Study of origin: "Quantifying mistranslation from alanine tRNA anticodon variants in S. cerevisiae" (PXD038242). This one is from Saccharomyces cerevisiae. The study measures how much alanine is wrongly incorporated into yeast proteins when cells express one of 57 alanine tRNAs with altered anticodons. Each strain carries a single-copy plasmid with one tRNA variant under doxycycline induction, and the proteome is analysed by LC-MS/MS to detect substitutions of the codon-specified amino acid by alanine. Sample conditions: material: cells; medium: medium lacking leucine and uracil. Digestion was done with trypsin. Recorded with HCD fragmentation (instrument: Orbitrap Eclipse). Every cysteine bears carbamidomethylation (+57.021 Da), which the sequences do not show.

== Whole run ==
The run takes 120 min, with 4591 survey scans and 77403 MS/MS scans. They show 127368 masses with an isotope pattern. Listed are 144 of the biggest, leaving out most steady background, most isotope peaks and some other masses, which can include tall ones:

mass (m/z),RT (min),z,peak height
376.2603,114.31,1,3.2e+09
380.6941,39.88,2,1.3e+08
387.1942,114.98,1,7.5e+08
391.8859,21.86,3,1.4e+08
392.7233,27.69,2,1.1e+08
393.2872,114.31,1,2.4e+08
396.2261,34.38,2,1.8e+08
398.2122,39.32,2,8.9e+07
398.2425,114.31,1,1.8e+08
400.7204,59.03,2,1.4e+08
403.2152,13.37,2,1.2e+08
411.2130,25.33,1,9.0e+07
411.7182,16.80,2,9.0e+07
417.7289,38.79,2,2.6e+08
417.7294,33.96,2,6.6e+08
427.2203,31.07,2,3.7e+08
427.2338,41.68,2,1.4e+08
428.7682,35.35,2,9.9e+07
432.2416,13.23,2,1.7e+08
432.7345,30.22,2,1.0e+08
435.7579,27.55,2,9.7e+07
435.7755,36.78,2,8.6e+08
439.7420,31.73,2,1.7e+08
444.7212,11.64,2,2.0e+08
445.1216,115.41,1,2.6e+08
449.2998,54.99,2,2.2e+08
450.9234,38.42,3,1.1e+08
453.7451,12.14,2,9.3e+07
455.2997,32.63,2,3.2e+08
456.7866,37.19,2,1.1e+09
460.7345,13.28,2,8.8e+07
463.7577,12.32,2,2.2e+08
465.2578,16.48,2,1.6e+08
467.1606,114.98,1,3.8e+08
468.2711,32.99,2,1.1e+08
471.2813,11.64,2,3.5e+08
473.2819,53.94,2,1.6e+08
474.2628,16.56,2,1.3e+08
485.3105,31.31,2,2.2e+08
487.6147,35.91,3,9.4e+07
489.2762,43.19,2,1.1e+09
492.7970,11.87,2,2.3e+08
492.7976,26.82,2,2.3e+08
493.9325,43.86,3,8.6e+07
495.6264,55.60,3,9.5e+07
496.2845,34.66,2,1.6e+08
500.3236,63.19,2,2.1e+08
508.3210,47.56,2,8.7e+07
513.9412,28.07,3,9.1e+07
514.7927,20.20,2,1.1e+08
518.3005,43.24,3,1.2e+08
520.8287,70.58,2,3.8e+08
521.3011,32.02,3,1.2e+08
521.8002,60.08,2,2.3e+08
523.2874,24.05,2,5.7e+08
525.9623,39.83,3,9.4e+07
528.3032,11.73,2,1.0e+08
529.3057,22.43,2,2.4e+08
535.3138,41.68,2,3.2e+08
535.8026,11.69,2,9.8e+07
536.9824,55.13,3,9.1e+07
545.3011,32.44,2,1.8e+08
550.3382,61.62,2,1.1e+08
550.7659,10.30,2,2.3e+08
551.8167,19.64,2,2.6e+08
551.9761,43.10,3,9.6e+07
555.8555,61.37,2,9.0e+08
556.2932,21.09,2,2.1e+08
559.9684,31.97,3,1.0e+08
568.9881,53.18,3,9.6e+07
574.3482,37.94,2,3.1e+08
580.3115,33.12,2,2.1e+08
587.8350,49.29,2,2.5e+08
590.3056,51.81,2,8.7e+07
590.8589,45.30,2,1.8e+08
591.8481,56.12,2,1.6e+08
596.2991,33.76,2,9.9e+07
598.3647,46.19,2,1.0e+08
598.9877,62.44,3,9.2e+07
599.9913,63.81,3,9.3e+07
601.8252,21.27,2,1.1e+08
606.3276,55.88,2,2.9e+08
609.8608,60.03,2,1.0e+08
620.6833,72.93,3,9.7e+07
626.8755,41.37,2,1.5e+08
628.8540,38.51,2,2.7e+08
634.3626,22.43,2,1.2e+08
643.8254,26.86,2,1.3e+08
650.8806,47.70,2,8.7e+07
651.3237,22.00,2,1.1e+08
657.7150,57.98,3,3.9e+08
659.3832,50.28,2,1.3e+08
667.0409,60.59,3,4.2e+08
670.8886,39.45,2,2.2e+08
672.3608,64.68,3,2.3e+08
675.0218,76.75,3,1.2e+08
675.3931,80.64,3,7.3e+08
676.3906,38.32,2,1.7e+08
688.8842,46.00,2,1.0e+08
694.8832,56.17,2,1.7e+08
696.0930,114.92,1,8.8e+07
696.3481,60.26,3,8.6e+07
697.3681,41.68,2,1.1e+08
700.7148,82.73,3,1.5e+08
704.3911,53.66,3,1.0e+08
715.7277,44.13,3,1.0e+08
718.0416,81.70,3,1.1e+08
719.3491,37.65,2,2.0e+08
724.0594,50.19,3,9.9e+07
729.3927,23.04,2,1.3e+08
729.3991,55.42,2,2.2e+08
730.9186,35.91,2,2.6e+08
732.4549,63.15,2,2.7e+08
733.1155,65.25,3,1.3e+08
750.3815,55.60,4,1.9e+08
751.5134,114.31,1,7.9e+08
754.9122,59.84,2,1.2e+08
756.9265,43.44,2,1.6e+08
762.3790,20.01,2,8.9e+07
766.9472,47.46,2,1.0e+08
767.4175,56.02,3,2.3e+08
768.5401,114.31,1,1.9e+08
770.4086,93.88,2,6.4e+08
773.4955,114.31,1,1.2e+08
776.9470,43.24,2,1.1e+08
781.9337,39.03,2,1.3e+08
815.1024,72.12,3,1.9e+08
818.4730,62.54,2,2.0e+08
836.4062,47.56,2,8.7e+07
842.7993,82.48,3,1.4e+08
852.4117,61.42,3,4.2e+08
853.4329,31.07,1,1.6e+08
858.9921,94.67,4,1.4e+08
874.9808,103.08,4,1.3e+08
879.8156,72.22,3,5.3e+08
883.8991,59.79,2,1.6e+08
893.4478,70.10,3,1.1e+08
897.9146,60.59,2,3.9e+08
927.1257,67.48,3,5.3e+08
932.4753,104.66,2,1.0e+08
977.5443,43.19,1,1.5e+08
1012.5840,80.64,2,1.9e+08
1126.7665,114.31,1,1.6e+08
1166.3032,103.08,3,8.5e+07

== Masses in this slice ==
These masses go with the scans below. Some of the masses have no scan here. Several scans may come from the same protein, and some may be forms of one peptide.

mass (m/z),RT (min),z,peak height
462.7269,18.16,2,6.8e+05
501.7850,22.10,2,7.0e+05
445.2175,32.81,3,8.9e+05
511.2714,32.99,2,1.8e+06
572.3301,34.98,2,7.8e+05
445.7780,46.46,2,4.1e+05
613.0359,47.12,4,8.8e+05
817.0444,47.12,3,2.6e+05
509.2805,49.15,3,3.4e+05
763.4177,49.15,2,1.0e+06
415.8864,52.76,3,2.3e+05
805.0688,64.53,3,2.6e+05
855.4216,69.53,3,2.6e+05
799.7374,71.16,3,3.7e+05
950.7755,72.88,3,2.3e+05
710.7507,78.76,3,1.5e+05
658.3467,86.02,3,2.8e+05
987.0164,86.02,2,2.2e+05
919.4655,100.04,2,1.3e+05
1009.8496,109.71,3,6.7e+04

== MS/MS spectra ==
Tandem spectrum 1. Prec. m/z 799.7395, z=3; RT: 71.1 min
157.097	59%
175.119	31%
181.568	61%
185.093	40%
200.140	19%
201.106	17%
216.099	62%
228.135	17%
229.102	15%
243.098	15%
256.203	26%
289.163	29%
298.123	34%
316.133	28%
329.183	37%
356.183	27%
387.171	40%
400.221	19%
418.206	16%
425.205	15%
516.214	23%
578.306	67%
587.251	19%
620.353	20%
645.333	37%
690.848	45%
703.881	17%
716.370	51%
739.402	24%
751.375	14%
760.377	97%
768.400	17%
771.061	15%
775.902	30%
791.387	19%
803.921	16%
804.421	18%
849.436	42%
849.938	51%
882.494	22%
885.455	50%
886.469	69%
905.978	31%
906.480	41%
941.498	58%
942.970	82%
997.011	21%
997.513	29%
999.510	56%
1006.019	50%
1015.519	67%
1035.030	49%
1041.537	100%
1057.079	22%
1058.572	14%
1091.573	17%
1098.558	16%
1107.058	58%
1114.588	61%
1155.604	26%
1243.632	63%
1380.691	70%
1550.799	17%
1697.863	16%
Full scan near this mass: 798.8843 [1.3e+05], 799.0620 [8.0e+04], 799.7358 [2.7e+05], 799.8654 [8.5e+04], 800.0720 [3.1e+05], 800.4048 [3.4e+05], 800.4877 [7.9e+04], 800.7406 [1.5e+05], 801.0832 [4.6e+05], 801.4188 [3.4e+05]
Peak labels: y(1) 175.119 | y(2) 289.163 | y(3) 418.206 | y(5) 645.333 | y(6) 716.370 | y(7) 886.469 | y(8) 1015.519 | y(9) 1114.588 | y(10) 1243.632 | y(11) 1380.691 | y(11) 2+ 690.848 | y(12) 1550.799 | y(12) 2+ 775.902 | y(13) 1697.863 | y(13) 2+ 849.436 | y(14) 2+ 905.978 | y(15) 2+ 941.498 | y(16) 2+ 1006.019 | y(17) 2+ 1041.537 | y(18) 2+ 1107.058 | b(2) 185.093 | b(3) 316.133 | b(4) 387.171 | b(5) 516.214 | b(6) 587.251 | y(8)-H2O 997.513 | y(16)-H2O 2+ 997.011 | b(3)-H2O 298.123 | a(2) 157.097 | internal NL-CO 200.140 | internal PM-CO 201.106 | internal NL 228.135 | internal PM 229.102 | y(13) 2+ 13C 849.938 | y(14) 2+ 13C 906.480
Leading candidate: SPMAEAIFK(ac)HEVEK(ac)ANLENR - 0.90

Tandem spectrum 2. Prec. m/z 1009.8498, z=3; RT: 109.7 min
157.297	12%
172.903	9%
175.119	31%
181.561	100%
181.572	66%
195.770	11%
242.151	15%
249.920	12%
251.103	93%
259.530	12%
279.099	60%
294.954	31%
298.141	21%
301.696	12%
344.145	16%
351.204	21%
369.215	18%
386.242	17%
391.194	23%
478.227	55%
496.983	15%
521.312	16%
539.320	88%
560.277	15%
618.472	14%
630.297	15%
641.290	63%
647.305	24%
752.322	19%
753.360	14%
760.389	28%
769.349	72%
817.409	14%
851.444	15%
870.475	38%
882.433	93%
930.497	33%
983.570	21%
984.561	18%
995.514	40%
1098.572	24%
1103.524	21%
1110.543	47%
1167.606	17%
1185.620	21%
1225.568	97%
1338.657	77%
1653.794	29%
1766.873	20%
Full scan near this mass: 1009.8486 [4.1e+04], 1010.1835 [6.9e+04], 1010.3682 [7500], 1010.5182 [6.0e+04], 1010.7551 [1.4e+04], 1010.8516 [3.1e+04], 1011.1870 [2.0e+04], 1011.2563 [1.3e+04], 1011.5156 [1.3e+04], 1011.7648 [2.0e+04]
Peak labels: y(1) 175.119 | y(3) 391.194 | y(4) 478.227 | y(5) 641.290 | y(6) 769.349 | y(7) 882.433 | y(8) 995.514 | y(9) 1110.543 | y(10) 1225.568 | y(11) 1338.657 | y(14) 1653.794 | y(15) 1766.873 | b(2) 279.099 | b(6) 760.389 | b(7) 930.497 | y(6)-NH3 752.322 | b(20)-NH3 2+ 1185.620 | a(2) 251.103 | internal LQ 242.151 | internal LDD 344.145 | internal PTK(ac)-H2O 351.204 | internal PTK(ac) 369.215 | internal PTK(ac)K(ac) 539.320 | internal PYALDS 647.305
Leading candidate: DYIPTK(ac)K(ac)PYALDSLLDDLLQYSSER - 0.90

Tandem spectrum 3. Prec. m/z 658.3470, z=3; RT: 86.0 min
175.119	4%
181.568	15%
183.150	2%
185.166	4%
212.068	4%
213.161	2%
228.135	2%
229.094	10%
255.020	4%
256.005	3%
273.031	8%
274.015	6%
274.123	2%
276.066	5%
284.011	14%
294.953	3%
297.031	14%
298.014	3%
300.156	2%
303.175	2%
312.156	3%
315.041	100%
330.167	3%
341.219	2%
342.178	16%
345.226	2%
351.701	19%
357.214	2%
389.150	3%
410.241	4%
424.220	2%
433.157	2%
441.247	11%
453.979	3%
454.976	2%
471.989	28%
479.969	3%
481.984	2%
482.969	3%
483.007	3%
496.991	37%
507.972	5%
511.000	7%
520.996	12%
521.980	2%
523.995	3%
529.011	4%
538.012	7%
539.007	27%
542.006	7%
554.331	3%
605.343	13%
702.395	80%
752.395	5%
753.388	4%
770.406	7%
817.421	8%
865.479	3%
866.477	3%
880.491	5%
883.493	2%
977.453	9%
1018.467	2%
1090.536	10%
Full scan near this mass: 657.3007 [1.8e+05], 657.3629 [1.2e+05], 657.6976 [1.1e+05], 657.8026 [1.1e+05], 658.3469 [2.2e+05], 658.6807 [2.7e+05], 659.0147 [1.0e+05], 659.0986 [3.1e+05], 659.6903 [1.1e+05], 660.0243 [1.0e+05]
Peak labels: y(1) 175.119 | y(3) 345.226 | y(5) 605.343 | y(5) 2+ 303.175 | y(6) 702.395 | y(6) 2+ 351.701 | y(7) 817.421 | y(8) 977.453 | y(9) 1090.536 | b(2) 229.094 | b(3) 342.178 | b(4) 441.247 | b(5) 554.331 | b(7) 770.406 | b(8) 883.493 | b(2)-NH3 212.068 | b(4)-NH3 424.220 | b(7)-H2O 752.395 | b(8)-H2O 865.479 | internal IDT-H2O 312.156 | internal IDT 330.167 | internal LCD 389.150
Leading candidate: NNLVIDTILCDPPYGIR - 0.99

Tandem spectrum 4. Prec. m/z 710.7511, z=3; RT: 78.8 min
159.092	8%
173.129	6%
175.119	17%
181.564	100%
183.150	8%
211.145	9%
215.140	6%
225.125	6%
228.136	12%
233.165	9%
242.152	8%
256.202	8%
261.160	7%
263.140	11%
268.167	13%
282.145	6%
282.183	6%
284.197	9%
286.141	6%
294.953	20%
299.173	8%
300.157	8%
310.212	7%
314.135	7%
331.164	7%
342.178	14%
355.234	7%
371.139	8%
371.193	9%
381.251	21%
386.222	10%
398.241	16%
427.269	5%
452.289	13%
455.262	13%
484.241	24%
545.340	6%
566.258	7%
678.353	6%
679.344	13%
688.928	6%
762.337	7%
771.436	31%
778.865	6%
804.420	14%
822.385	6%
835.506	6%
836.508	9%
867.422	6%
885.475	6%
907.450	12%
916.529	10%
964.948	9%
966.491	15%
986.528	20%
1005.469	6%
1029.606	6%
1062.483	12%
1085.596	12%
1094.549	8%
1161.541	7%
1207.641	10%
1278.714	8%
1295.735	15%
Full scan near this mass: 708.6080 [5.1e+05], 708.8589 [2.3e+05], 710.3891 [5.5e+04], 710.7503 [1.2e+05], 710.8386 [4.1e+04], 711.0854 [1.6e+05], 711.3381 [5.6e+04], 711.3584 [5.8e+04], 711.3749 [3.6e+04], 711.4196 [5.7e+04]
Peak labels: y(1) 175.119 | y(4) 545.340 | y(6) 771.436 | y(6) 2+ 386.222 | y(7) 885.475 | y(8) 986.528 | y(9) 1085.596 | y(11) 1295.735 | b(2) 228.136 | b(3) 342.178 | b(4) 455.262 | b(7) 835.506 | y(11)-NH3 1278.714 | a(4) 427.269 | internal PIV 310.212 | internal PES 314.135 | internal IPK(ac) 381.251
Leading candidate: LNNIPK(ac)IPIVTNPESLK(ac)R - 0.90

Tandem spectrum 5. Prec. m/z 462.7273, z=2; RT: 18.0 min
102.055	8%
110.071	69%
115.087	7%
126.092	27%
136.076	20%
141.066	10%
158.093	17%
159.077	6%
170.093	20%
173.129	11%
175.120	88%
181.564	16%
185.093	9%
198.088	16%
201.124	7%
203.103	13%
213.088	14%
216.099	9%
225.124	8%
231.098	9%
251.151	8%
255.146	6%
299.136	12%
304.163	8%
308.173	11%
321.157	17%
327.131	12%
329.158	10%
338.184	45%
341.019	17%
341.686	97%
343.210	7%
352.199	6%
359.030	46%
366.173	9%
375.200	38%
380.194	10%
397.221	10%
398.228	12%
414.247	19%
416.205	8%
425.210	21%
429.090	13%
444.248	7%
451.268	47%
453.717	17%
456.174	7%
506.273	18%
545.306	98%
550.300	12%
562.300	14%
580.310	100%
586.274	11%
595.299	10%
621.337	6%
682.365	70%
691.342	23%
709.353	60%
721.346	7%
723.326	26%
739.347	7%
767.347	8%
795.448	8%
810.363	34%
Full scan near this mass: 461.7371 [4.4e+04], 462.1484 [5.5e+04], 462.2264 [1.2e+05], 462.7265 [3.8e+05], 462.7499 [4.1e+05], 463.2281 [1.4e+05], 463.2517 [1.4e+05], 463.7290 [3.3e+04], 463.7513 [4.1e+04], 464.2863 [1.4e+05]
Peak labels: y(1) 175.120 | y(2) 338.184 | y(3) 451.268 | y(4) 580.310 | y(5) 709.353 | b(3) 216.099 | y(1)-NH3 158.093 | y(2)-NH3 321.157 | y(4)-H2O 562.300 | y(5)-H2O 691.342 | y(7)-H2O 2+ 425.210 | b(3)-H2O 198.088 | b(4)-H2O 327.131 | b(5)-H2O 456.174 | p-H2O 2+ 453.717 | imm E 102.055 | imm Y 136.076
Leading candidate: GGTEEIYR - 0.99

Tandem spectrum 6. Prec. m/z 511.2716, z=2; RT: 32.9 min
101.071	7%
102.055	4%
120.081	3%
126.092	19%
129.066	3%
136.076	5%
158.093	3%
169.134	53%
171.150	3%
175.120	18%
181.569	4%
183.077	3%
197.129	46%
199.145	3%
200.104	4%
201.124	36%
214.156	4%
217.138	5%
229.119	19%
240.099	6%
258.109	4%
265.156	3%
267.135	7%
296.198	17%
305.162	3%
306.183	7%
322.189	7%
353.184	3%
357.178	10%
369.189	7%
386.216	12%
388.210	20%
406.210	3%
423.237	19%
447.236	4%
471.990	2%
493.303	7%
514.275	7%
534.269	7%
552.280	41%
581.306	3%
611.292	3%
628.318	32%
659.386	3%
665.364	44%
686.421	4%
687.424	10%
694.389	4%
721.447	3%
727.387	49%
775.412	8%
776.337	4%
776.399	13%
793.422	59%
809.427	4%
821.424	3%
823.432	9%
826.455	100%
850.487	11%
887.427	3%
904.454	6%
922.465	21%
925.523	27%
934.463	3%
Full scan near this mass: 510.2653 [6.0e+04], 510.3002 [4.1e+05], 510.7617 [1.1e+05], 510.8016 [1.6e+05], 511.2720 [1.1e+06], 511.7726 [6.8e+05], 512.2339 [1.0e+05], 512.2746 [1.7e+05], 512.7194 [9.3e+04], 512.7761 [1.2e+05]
Peak labels: y(1) 175.120 | y(2) 322.189 | y(3) 423.237 | y(4) 552.280 | y(5) 665.364 | y(6) 793.422 | y(7) 922.465 | b(2) 229.119 | b(3) 357.178 | y(1)-NH3 158.093 | y(2)-NH3 305.162 | y(3)-NH3 406.210 | y(4)-H2O 534.269 | y(6)-H2O 775.412 | y(6)-NH3 776.399 | y(6)-H2O 2+ 388.210 | y(7)-H2O 904.454 | a(2) 201.124 | imm Q 101.071 | imm E 102.055 | imm F 120.081
Leading candidate: VEQIETFR - 0.99

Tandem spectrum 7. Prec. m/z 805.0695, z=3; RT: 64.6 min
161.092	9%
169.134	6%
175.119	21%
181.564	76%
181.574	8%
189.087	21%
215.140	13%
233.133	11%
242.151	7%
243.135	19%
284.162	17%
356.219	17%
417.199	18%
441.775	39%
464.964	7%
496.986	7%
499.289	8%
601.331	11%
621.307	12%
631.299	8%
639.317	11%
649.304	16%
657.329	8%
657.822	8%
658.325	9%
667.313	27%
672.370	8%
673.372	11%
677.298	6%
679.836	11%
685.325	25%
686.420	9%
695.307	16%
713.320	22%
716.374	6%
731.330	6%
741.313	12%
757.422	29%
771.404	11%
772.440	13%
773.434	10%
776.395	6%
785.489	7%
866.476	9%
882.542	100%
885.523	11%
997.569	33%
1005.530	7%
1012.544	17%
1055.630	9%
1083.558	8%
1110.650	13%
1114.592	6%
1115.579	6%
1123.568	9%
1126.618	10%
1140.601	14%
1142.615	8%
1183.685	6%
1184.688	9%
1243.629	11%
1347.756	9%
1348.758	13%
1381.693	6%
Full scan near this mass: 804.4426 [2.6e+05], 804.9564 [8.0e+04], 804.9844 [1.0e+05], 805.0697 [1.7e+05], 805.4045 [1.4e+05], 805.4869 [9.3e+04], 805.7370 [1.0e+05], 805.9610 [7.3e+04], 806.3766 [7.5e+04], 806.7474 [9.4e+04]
Peak labels: no ion series assigned
Leading candidate: unassigned

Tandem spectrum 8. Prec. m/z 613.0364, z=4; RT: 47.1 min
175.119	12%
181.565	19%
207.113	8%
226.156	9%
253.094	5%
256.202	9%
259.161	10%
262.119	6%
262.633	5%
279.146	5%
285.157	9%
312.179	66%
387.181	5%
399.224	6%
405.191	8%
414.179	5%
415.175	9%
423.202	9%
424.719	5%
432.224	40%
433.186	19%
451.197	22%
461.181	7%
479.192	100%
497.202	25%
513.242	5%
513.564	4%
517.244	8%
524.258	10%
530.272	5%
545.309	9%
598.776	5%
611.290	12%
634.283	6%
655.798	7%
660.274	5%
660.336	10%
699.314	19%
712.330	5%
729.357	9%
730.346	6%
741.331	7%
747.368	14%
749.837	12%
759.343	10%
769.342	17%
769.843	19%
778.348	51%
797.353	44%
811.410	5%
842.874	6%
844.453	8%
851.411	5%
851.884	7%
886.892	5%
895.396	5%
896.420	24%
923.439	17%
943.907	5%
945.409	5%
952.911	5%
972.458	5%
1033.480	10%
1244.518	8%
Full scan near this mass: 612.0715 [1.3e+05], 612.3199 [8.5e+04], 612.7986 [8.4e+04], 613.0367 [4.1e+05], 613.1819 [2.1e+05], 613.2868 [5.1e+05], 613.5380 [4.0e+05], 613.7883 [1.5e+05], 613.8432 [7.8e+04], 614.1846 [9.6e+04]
Peak labels: y(1) 175.119 | y(2) 312.179 | y(4) 524.258 | y(4) 2+ 262.633 | y(5) 611.290 | y(7) 797.353 | y(8) 896.420 | y(9) 1033.480 | y(9) 2+ 517.244 | y(10) 2+ 598.776 | y(11) 2+ 655.798 | y(12) 2+ 699.314 | y(13) 2+ 749.837 | y(14) 2+ 778.348 | y(15) 2+ 851.884 | y(16) 2+ 895.396 | y(17) 2+ 952.911 | b(2) 262.119 | b(3) 432.224 | b(4) 545.309 | b(5) 660.336 | b(6) 747.368 | y(13)-NH3 2+ 741.331 | y(14)-H2O 2+ 769.342 | y(15)-H2O 2+ 842.874 | y(16)-NH3 2+ 886.892 | y(17)-H2O 2+ 943.907 | b(6)-H2O 729.357 | b(6)-NH3 730.346 | internal DH 253.094 | internal NK(ac) 285.157 | internal K(ac)ID 399.224 | internal NYH 415.175 | internal HVGE 423.202 | y(14)-H2O 2+ 13C 769.843
Leading candidate: FNK(ac)IDSFGTSNYHVGESPDHR - 0.95

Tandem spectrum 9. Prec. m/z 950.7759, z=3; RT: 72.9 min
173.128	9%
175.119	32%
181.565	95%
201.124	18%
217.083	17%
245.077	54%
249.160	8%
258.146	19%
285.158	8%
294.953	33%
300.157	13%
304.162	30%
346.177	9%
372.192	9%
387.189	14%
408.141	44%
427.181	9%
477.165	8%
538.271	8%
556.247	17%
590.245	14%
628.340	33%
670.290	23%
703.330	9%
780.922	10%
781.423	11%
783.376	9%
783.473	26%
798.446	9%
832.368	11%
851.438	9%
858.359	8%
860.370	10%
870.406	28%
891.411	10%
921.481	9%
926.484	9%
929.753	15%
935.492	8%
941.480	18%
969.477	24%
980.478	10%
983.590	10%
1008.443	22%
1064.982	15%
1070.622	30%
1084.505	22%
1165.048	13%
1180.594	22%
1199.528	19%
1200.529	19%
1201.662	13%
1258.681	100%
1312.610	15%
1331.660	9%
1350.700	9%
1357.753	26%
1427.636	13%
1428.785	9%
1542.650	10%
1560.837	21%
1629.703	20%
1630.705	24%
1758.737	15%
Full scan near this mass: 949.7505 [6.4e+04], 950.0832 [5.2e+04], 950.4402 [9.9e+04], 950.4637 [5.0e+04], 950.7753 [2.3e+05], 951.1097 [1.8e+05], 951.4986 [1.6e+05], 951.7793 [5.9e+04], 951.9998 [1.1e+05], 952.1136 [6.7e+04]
Peak labels: y(1) 175.119 | y(2) 304.162 | y(4) 556.247 | y(5) 670.290 | y(6) 783.376 | y(7) 870.406 | y(8) 969.477 | y(9) 1084.505 | y(10) 1199.528 | y(11) 1312.610 | y(12) 1427.636 | y(13) 1542.650 | y(14) 1629.703 | y(15) 1758.737 | y(17) 2+ 1008.443 | y(18) 2+ 1064.982 | y(20) 2+ 1165.048 | b(2) 245.077 | b(3) 408.141 | b(5)-H2O 590.245 | b(6)-H2O 703.330 | a(2) 217.083 | internal SK(ac)E 387.189 | y(10) 13C 1200.529 | y(14) 13C 1630.705
Leading candidate: DEYISIISK(ac)ESDDLDDVSLNHDER at M+1 - 0.99

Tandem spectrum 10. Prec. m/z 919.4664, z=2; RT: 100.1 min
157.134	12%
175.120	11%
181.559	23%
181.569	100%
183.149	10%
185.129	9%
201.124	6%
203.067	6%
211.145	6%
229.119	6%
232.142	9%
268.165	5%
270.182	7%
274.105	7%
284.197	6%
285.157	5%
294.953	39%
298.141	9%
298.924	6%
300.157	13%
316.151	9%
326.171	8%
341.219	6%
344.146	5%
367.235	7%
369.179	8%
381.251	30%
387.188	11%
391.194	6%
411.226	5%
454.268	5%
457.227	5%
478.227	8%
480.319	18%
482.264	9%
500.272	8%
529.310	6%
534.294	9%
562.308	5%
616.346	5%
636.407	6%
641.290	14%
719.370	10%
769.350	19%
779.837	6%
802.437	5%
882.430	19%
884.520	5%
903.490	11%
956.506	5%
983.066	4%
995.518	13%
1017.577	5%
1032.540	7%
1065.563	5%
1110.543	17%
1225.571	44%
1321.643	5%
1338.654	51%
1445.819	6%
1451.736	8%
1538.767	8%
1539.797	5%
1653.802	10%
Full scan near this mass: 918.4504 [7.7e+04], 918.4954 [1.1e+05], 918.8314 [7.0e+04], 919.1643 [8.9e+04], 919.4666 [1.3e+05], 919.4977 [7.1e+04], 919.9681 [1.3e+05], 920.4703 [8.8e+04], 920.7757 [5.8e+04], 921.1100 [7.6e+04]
Relative to scan 2, the neutral mass is about 1189.61 Da lighter. The peaks in common include scan 2's y(5), y(6), y(7), y(8), y(9), y(10), y(11) and y(14).
Peak labels: y(1) 175.120 | y(3) 391.194 | y(4) 478.227 | y(5) 641.290 | y(6) 769.350 | y(7) 882.430 | y(8) 995.518 | y(9) 1110.543 | y(10) 1225.571 | y(11) 1338.654 | y(12) 1451.736 | y(13) 1538.767 | y(14) 1653.802 | b(2) 185.129 | b(3) 300.157 | b(4) 387.188 | b(5) 500.272 | b(4)-H2O 369.179 | b(5)-H2O 482.264 | a(2) 157.134 | internal SL 201.124 | internal DS 203.067 | internal LD 229.119 | internal LDS-H2O 298.141 | internal LDS 316.151 | internal LDD 344.146 | internal LLDD 457.227
Leading candidate: ALDSLLDDLLQYSSER - 0.99

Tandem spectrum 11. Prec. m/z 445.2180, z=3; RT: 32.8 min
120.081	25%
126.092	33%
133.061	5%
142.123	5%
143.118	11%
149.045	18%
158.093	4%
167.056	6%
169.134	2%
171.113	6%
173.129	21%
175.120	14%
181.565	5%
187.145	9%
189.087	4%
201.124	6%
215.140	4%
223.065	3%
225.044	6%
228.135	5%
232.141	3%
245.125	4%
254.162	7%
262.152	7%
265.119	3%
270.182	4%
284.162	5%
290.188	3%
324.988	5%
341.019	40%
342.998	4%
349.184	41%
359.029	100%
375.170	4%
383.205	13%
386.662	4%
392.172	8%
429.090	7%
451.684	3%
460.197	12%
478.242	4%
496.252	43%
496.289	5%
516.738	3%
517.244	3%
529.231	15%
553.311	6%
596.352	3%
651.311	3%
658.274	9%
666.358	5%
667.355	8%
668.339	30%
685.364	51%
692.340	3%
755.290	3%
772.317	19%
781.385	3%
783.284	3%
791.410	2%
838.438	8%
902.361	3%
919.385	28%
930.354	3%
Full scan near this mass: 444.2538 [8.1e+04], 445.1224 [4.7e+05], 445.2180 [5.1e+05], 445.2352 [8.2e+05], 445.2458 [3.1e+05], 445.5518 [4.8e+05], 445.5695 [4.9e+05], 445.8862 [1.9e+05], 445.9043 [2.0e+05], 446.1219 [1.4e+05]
Peak labels: y(1) 175.120 | y(2) 232.141 | y(3) 392.172 | y(4) 529.231 | y(4) 2+ 265.119 | y(5) 658.274 | y(6) 772.317 | y(6) 2+ 386.662 | y(7) 919.385 | y(7) 2+ 460.197 | y(8) 2+ 516.738 | b(2) 215.140 | y(1)-NH3 158.093 | y(6)-NH3 755.290 | y(7)-NH3 902.361 | y(7)-NH3 2+ 451.684 | b(3)-H2O 284.162 | a(2) 187.145 | imm F 120.081 | y(8) 2+ 13C 517.244
Leading candidate: ITSIFNEHCGR - 0.99

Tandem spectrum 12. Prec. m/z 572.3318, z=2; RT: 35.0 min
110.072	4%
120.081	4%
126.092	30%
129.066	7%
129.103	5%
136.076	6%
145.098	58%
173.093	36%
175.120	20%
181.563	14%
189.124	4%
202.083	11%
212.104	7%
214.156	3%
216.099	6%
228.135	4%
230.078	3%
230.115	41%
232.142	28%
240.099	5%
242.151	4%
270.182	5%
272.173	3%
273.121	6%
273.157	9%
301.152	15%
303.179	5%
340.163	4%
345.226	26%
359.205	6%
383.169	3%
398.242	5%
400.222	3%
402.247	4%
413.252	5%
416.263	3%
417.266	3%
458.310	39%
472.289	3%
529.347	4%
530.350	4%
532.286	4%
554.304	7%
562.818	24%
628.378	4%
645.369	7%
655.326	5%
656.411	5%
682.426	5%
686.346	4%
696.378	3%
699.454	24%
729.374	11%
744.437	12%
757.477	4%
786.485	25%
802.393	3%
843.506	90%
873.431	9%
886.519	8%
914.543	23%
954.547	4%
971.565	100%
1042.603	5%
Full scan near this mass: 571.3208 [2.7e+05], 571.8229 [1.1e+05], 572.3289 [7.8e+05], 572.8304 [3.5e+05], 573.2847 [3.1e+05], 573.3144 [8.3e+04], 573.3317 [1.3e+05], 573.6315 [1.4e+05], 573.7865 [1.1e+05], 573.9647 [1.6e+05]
Peak labels: y(1) 175.120 | y(2) 232.142 | y(3) 345.226 | y(4) 458.310 | y(6) 699.454 | y(7) 786.485 | y(8) 843.506 | y(9) 914.543 | y(10) 971.565 | y(11) 1042.603 | b(2) 173.093 | b(3) 230.115 | b(4) 301.152 | b(8) 686.346 | y(6)-NH3 682.426 | y(8)-H2O 2+ 413.252 | y(10)-NH3 954.547 | b(3)-H2O 212.104 | b(5)-H2O 340.163 | a(2) 145.098 | a(4) 273.157 | internal AG 129.066 | internal QI-CO 214.156 | internal SQ 216.099 | internal QI 242.151 | internal GSQ 273.121
Leading candidate: TAGAGSQIIIGR - 0.99

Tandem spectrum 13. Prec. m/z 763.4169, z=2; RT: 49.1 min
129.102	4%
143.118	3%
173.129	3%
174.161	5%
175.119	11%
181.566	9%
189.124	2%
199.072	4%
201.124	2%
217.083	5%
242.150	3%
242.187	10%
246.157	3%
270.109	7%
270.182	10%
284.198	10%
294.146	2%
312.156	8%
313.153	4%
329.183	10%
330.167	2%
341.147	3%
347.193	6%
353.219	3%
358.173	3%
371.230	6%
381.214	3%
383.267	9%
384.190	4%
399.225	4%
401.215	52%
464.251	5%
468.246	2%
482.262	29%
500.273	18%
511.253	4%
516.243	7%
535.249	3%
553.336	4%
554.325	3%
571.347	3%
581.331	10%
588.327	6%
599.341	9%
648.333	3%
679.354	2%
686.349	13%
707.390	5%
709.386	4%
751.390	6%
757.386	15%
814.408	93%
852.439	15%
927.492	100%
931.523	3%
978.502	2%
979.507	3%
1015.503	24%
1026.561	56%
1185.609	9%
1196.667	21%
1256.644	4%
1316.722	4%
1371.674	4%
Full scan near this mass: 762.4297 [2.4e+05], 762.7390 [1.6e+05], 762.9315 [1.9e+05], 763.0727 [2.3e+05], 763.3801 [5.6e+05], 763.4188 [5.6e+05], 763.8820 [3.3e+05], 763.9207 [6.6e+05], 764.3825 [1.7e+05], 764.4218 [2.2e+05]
Peak labels: y(1) 175.119 | y(3) 401.215 | y(4) 516.243 | y(5) 686.349 | y(6) 757.386 | y(7) 814.408 | y(8) 927.492 | y(8) 2+ 464.251 | y(9) 1026.561 | y(10) 1196.667 | b(2) 217.083 | b(3) 330.167 | b(4) 500.273 | b(5) 599.341 | y(3)-NH3 384.190 | b(2)-H2O 199.072 | b(3)-H2O 312.156 | b(4)-H2O 482.262 | b(5)-H2O 581.331 | a(5) 571.347 | internal SI-CO 173.129 | internal SI 201.124 | internal AK(ac) 242.150 | internal K(ac)V-CO 242.187 | internal K(ac)V 270.182 | internal IK(ac) 284.198 | internal SIK(ac)-H2O 353.219 | internal SIK(ac) 371.230 | internal IK(ac)V 383.267 | imm K(ac) 143.118
Leading candidate: ESIK(ac)VLGAK(ac)DPER - 0.90

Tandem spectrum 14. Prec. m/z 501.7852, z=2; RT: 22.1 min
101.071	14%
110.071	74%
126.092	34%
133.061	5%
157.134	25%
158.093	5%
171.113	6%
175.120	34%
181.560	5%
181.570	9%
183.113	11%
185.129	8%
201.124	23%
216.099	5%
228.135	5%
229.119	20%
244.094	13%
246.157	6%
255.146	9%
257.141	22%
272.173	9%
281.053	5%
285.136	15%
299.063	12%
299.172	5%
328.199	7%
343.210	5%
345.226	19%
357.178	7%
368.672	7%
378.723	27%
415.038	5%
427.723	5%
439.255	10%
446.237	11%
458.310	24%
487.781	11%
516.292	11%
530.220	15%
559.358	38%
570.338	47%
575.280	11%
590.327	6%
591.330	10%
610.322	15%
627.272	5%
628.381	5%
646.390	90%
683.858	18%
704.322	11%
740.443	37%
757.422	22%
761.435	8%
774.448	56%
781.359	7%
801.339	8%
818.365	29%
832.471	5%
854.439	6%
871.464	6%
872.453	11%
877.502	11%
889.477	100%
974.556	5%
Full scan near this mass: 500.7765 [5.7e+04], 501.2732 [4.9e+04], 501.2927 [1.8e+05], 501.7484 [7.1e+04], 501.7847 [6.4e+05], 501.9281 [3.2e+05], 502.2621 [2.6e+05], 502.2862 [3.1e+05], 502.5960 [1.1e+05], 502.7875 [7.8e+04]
Peak labels: y(1) 175.120 | y(2) 345.226 | y(3) 458.310 | y(4) 559.358 | y(5) 646.390 | y(6) 774.448 | y(7) 889.477 | b(2) 229.119 | b(3) 357.178 | y(1)-NH3 158.093 | y(2)-NH3 328.199 | y(5)-H2O 628.381 | y(6)-NH3 757.422 | y(6)-H2O 2+ 378.723 | y(7)-H2O 871.464 | y(7)-NH3 872.453 | a(2) 201.124 | internal QS 216.099 | internal DQ 244.094 | imm Q 101.071 | imm K(ac)-NH3 126.092
Leading candidate: IDQSTLK(ac)R - 0.99

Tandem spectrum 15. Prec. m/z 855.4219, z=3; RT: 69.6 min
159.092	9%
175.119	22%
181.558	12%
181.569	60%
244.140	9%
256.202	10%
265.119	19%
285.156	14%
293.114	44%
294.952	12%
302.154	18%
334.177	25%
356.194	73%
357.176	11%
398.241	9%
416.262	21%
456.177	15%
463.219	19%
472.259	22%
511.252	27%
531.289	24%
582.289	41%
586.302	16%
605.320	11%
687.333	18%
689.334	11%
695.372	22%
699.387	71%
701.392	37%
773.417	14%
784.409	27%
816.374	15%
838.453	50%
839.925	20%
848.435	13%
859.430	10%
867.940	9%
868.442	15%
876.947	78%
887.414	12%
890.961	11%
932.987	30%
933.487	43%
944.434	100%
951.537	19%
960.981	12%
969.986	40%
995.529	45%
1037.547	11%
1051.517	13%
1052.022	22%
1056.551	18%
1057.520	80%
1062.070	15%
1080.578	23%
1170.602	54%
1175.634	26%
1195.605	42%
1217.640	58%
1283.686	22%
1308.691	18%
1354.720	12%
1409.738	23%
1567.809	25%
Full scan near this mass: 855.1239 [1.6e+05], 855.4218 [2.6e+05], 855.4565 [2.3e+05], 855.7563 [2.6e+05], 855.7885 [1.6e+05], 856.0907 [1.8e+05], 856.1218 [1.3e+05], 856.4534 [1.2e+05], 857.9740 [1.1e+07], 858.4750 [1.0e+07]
Peak labels: y(1) 175.119 | y(3) 416.262 | y(4) 531.289 | y(5) 701.392 | y(6) 838.453 | y(7) 951.537 | y(8) 1080.578 | y(9) 1195.605 | y(10) 1308.691 | y(11) 1409.738 | y(13) 1567.809 | y(13) 2+ 784.409 | y(14) 2+ 848.435 | y(15) 2+ 876.947 | y(16) 2+ 969.986 | y(17) 2+ 1051.517 | b(3) 334.177 | b(4) 463.219 | y(14)-NH3 2+ 839.925 | y(15)-H2O 2+ 867.940 | y(15)-NH3 2+ 868.442 | y(16)-H2O 2+ 960.981 | internal DIQ 357.176 | internal YEY 456.177 | imm W 159.092 | y(17) 2+ 13C 1052.022
Leading candidate: GIYEYWGQGTTLDELHK(ac)DIQR - 0.99

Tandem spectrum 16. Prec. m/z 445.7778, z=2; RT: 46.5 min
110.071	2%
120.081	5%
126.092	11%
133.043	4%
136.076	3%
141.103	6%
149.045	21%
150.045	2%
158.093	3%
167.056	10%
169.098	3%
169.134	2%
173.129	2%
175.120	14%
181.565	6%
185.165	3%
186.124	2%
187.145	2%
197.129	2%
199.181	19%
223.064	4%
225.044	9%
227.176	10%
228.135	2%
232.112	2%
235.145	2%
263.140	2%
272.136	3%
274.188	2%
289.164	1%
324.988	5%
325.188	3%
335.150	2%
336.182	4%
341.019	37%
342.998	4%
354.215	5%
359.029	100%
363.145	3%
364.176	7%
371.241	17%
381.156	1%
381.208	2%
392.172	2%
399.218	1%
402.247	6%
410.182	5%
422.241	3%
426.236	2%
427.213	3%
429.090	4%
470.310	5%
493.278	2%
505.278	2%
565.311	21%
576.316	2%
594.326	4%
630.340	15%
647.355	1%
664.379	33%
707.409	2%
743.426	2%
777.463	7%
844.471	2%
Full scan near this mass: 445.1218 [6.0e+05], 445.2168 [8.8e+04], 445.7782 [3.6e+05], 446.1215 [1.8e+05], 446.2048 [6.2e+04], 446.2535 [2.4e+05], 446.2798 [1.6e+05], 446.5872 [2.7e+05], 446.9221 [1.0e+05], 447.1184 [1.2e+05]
Peak labels: y(1) 175.120 | y(2) 289.164 | y(3) 402.247 | y(4) 565.311 | y(5) 664.379 | y(6) 777.463 | b(2) 227.176 | y(1)-NH3 158.093 | y(2)-NH3 272.136 | y(5)-NH3 647.355 | a(2) 199.181 | imm Y 136.076
Leading candidate: LLVYINR - 0.98

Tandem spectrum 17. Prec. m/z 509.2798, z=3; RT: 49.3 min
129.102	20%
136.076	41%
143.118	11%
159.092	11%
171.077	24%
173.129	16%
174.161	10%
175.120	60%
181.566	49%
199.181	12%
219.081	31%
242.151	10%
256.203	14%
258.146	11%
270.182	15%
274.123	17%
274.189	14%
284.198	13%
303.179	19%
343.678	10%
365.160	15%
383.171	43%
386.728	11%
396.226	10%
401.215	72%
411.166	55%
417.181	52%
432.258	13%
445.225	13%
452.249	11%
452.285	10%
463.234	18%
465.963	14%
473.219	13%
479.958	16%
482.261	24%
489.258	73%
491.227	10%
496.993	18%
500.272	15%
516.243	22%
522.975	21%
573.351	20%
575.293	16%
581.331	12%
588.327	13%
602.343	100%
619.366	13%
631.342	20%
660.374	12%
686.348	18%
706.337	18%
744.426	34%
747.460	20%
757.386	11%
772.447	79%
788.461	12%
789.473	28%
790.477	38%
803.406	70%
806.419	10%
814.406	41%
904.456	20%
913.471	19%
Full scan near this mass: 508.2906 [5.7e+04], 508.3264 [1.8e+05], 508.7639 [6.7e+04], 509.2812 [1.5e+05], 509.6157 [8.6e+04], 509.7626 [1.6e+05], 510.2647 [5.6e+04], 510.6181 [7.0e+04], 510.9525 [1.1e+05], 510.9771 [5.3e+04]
Same neutral mass as scan 13, at another charge and at about the same time. Shared peaks include scan 13's b(4), y(1), y(3), y(4), y(5), y(6) and y(7).
Peak labels: y(1) 175.120 | y(3) 401.215 | y(4) 516.243 | y(5) 686.348 | y(5) 2+ 343.678 | y(6) 757.386 | y(7) 814.406 | b(4) 500.272 | b(4)-H2O 482.261 | b(5)-H2O 581.331 | imm K(ac) 143.118
Leading candidate: ESIK(ac)VLGAK(ac)DPER - 0.90

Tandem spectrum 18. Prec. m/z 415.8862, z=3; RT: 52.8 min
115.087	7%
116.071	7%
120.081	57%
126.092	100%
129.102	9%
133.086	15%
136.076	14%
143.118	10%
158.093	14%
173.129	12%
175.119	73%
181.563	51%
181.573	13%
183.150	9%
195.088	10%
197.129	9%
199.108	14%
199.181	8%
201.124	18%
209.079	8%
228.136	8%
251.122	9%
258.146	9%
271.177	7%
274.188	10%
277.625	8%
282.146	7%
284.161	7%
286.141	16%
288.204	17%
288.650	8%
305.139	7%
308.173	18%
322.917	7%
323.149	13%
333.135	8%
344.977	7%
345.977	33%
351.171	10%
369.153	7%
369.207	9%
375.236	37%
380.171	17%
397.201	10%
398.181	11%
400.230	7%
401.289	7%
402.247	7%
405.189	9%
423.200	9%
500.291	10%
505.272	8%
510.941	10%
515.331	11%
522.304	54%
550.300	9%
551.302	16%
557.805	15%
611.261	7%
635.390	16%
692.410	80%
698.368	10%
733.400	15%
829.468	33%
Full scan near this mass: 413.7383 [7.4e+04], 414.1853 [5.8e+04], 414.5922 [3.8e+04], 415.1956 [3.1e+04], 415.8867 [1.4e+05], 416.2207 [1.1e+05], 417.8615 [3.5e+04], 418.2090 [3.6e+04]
Peak labels: y(1) 175.119 | y(2) 288.204 | y(3) 375.236 | y(4) 522.304 | y(5) 635.390 | y(6) 692.410 | y(7) 829.468 | y(8) 2+ 500.291 | y(9) 2+ 557.805 | b(4) 2+ 277.625 | b(5) 611.261 | y(1)-NH3 158.093 | y(2)-NH3 271.177 | internal SI-CO 173.129 | internal HG 195.088 | internal SI 201.124 | internal DK(ac)-CO 258.146 | internal DK(ac) 286.141 | internal K(ac)H 308.173 | internal DK(ac)H 423.200 | imm F 120.081 | imm K(ac)-NH3 126.092 | imm K(ac) 143.118
Leading candidate: MDK(ac)HGLFSIR - 0.99

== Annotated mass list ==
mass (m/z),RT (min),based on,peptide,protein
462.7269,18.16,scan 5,GGTEEIYR,DMA1 (or a close relative)
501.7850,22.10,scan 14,IDQSTLK(ac)R,DMA1
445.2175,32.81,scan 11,ITSIFNEHCGR,GRH1
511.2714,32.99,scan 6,VEQIETFR,TRM11
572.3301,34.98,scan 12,TAGAGSQIIIGR,DMA1
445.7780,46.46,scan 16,LLVYINR,TRM11
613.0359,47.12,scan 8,FNK(ac)IDSFGTSNYHVGESPDHR,LTP1
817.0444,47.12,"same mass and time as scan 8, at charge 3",FNK(ac)IDSFGTSNYHVGESPDHR,LTP1
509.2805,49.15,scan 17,ESIK(ac)VLGAK(ac)DPER,TRM11
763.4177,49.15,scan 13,ESIK(ac)VLGAK(ac)DPER,TRM11
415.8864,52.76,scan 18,MDK(ac)HGLFSIR,DMA1
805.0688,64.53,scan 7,no label,-
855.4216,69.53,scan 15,GIYEYWGQGTTLDELHK(ac)DIQR,TRM11
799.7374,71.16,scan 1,SPMAEAIFK(ac)HEVEK(ac)ANLENR,LTP1
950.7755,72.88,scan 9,DEYISIISK(ac)ESDDLDDVSLNHDER at M+1,GRH1
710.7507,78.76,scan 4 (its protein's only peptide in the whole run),LNNIPK(ac)IPIVTNPESLK(ac)R,HFI1 (rests on one peptide)
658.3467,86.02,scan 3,NNLVIDTILCDPPYGIR,TRM11
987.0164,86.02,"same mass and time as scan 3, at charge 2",NNLVIDTILCDPPYGIR,TRM11
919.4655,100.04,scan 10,ALDSLLDDLLQYSSER,TRM11
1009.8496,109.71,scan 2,DYIPTK(ac)K(ac)PYALDSLLDDLLQYSSER,TRM11

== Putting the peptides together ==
- Scans 1 and 8: 2 peptides of Low molecular weight phosphotyrosine protein phosphatase (LTP1, P40347). These scans cover residues 21-61 of its 161 residues.
- Scans 2, 3, 6, 10, 13, 15, 16 and 17: 7 peptides of tRNA (guanine(10)-N(2))-methyltransferase (TRM11, Q12463). These scans cover residues 65-85, 118-125, 281-310, 329-353 and 399-405 of its 433 residues.
- Scans 5, 12, 14 and 18: 4 peptides of E3 ubiquitin-protein ligase DMA1 (DMA1, P38823). These scans cover residues 139-146, 148-157, 182-193 and 278-285 of its 416 residues. 1 of the peptides could also come from a close relative.
- Scans 9 and 11: 2 peptides of GRASP65 homolog protein 1 (GRH1, Q04410). These scans cover residues 112-122 and 138-161 of its 372 residues.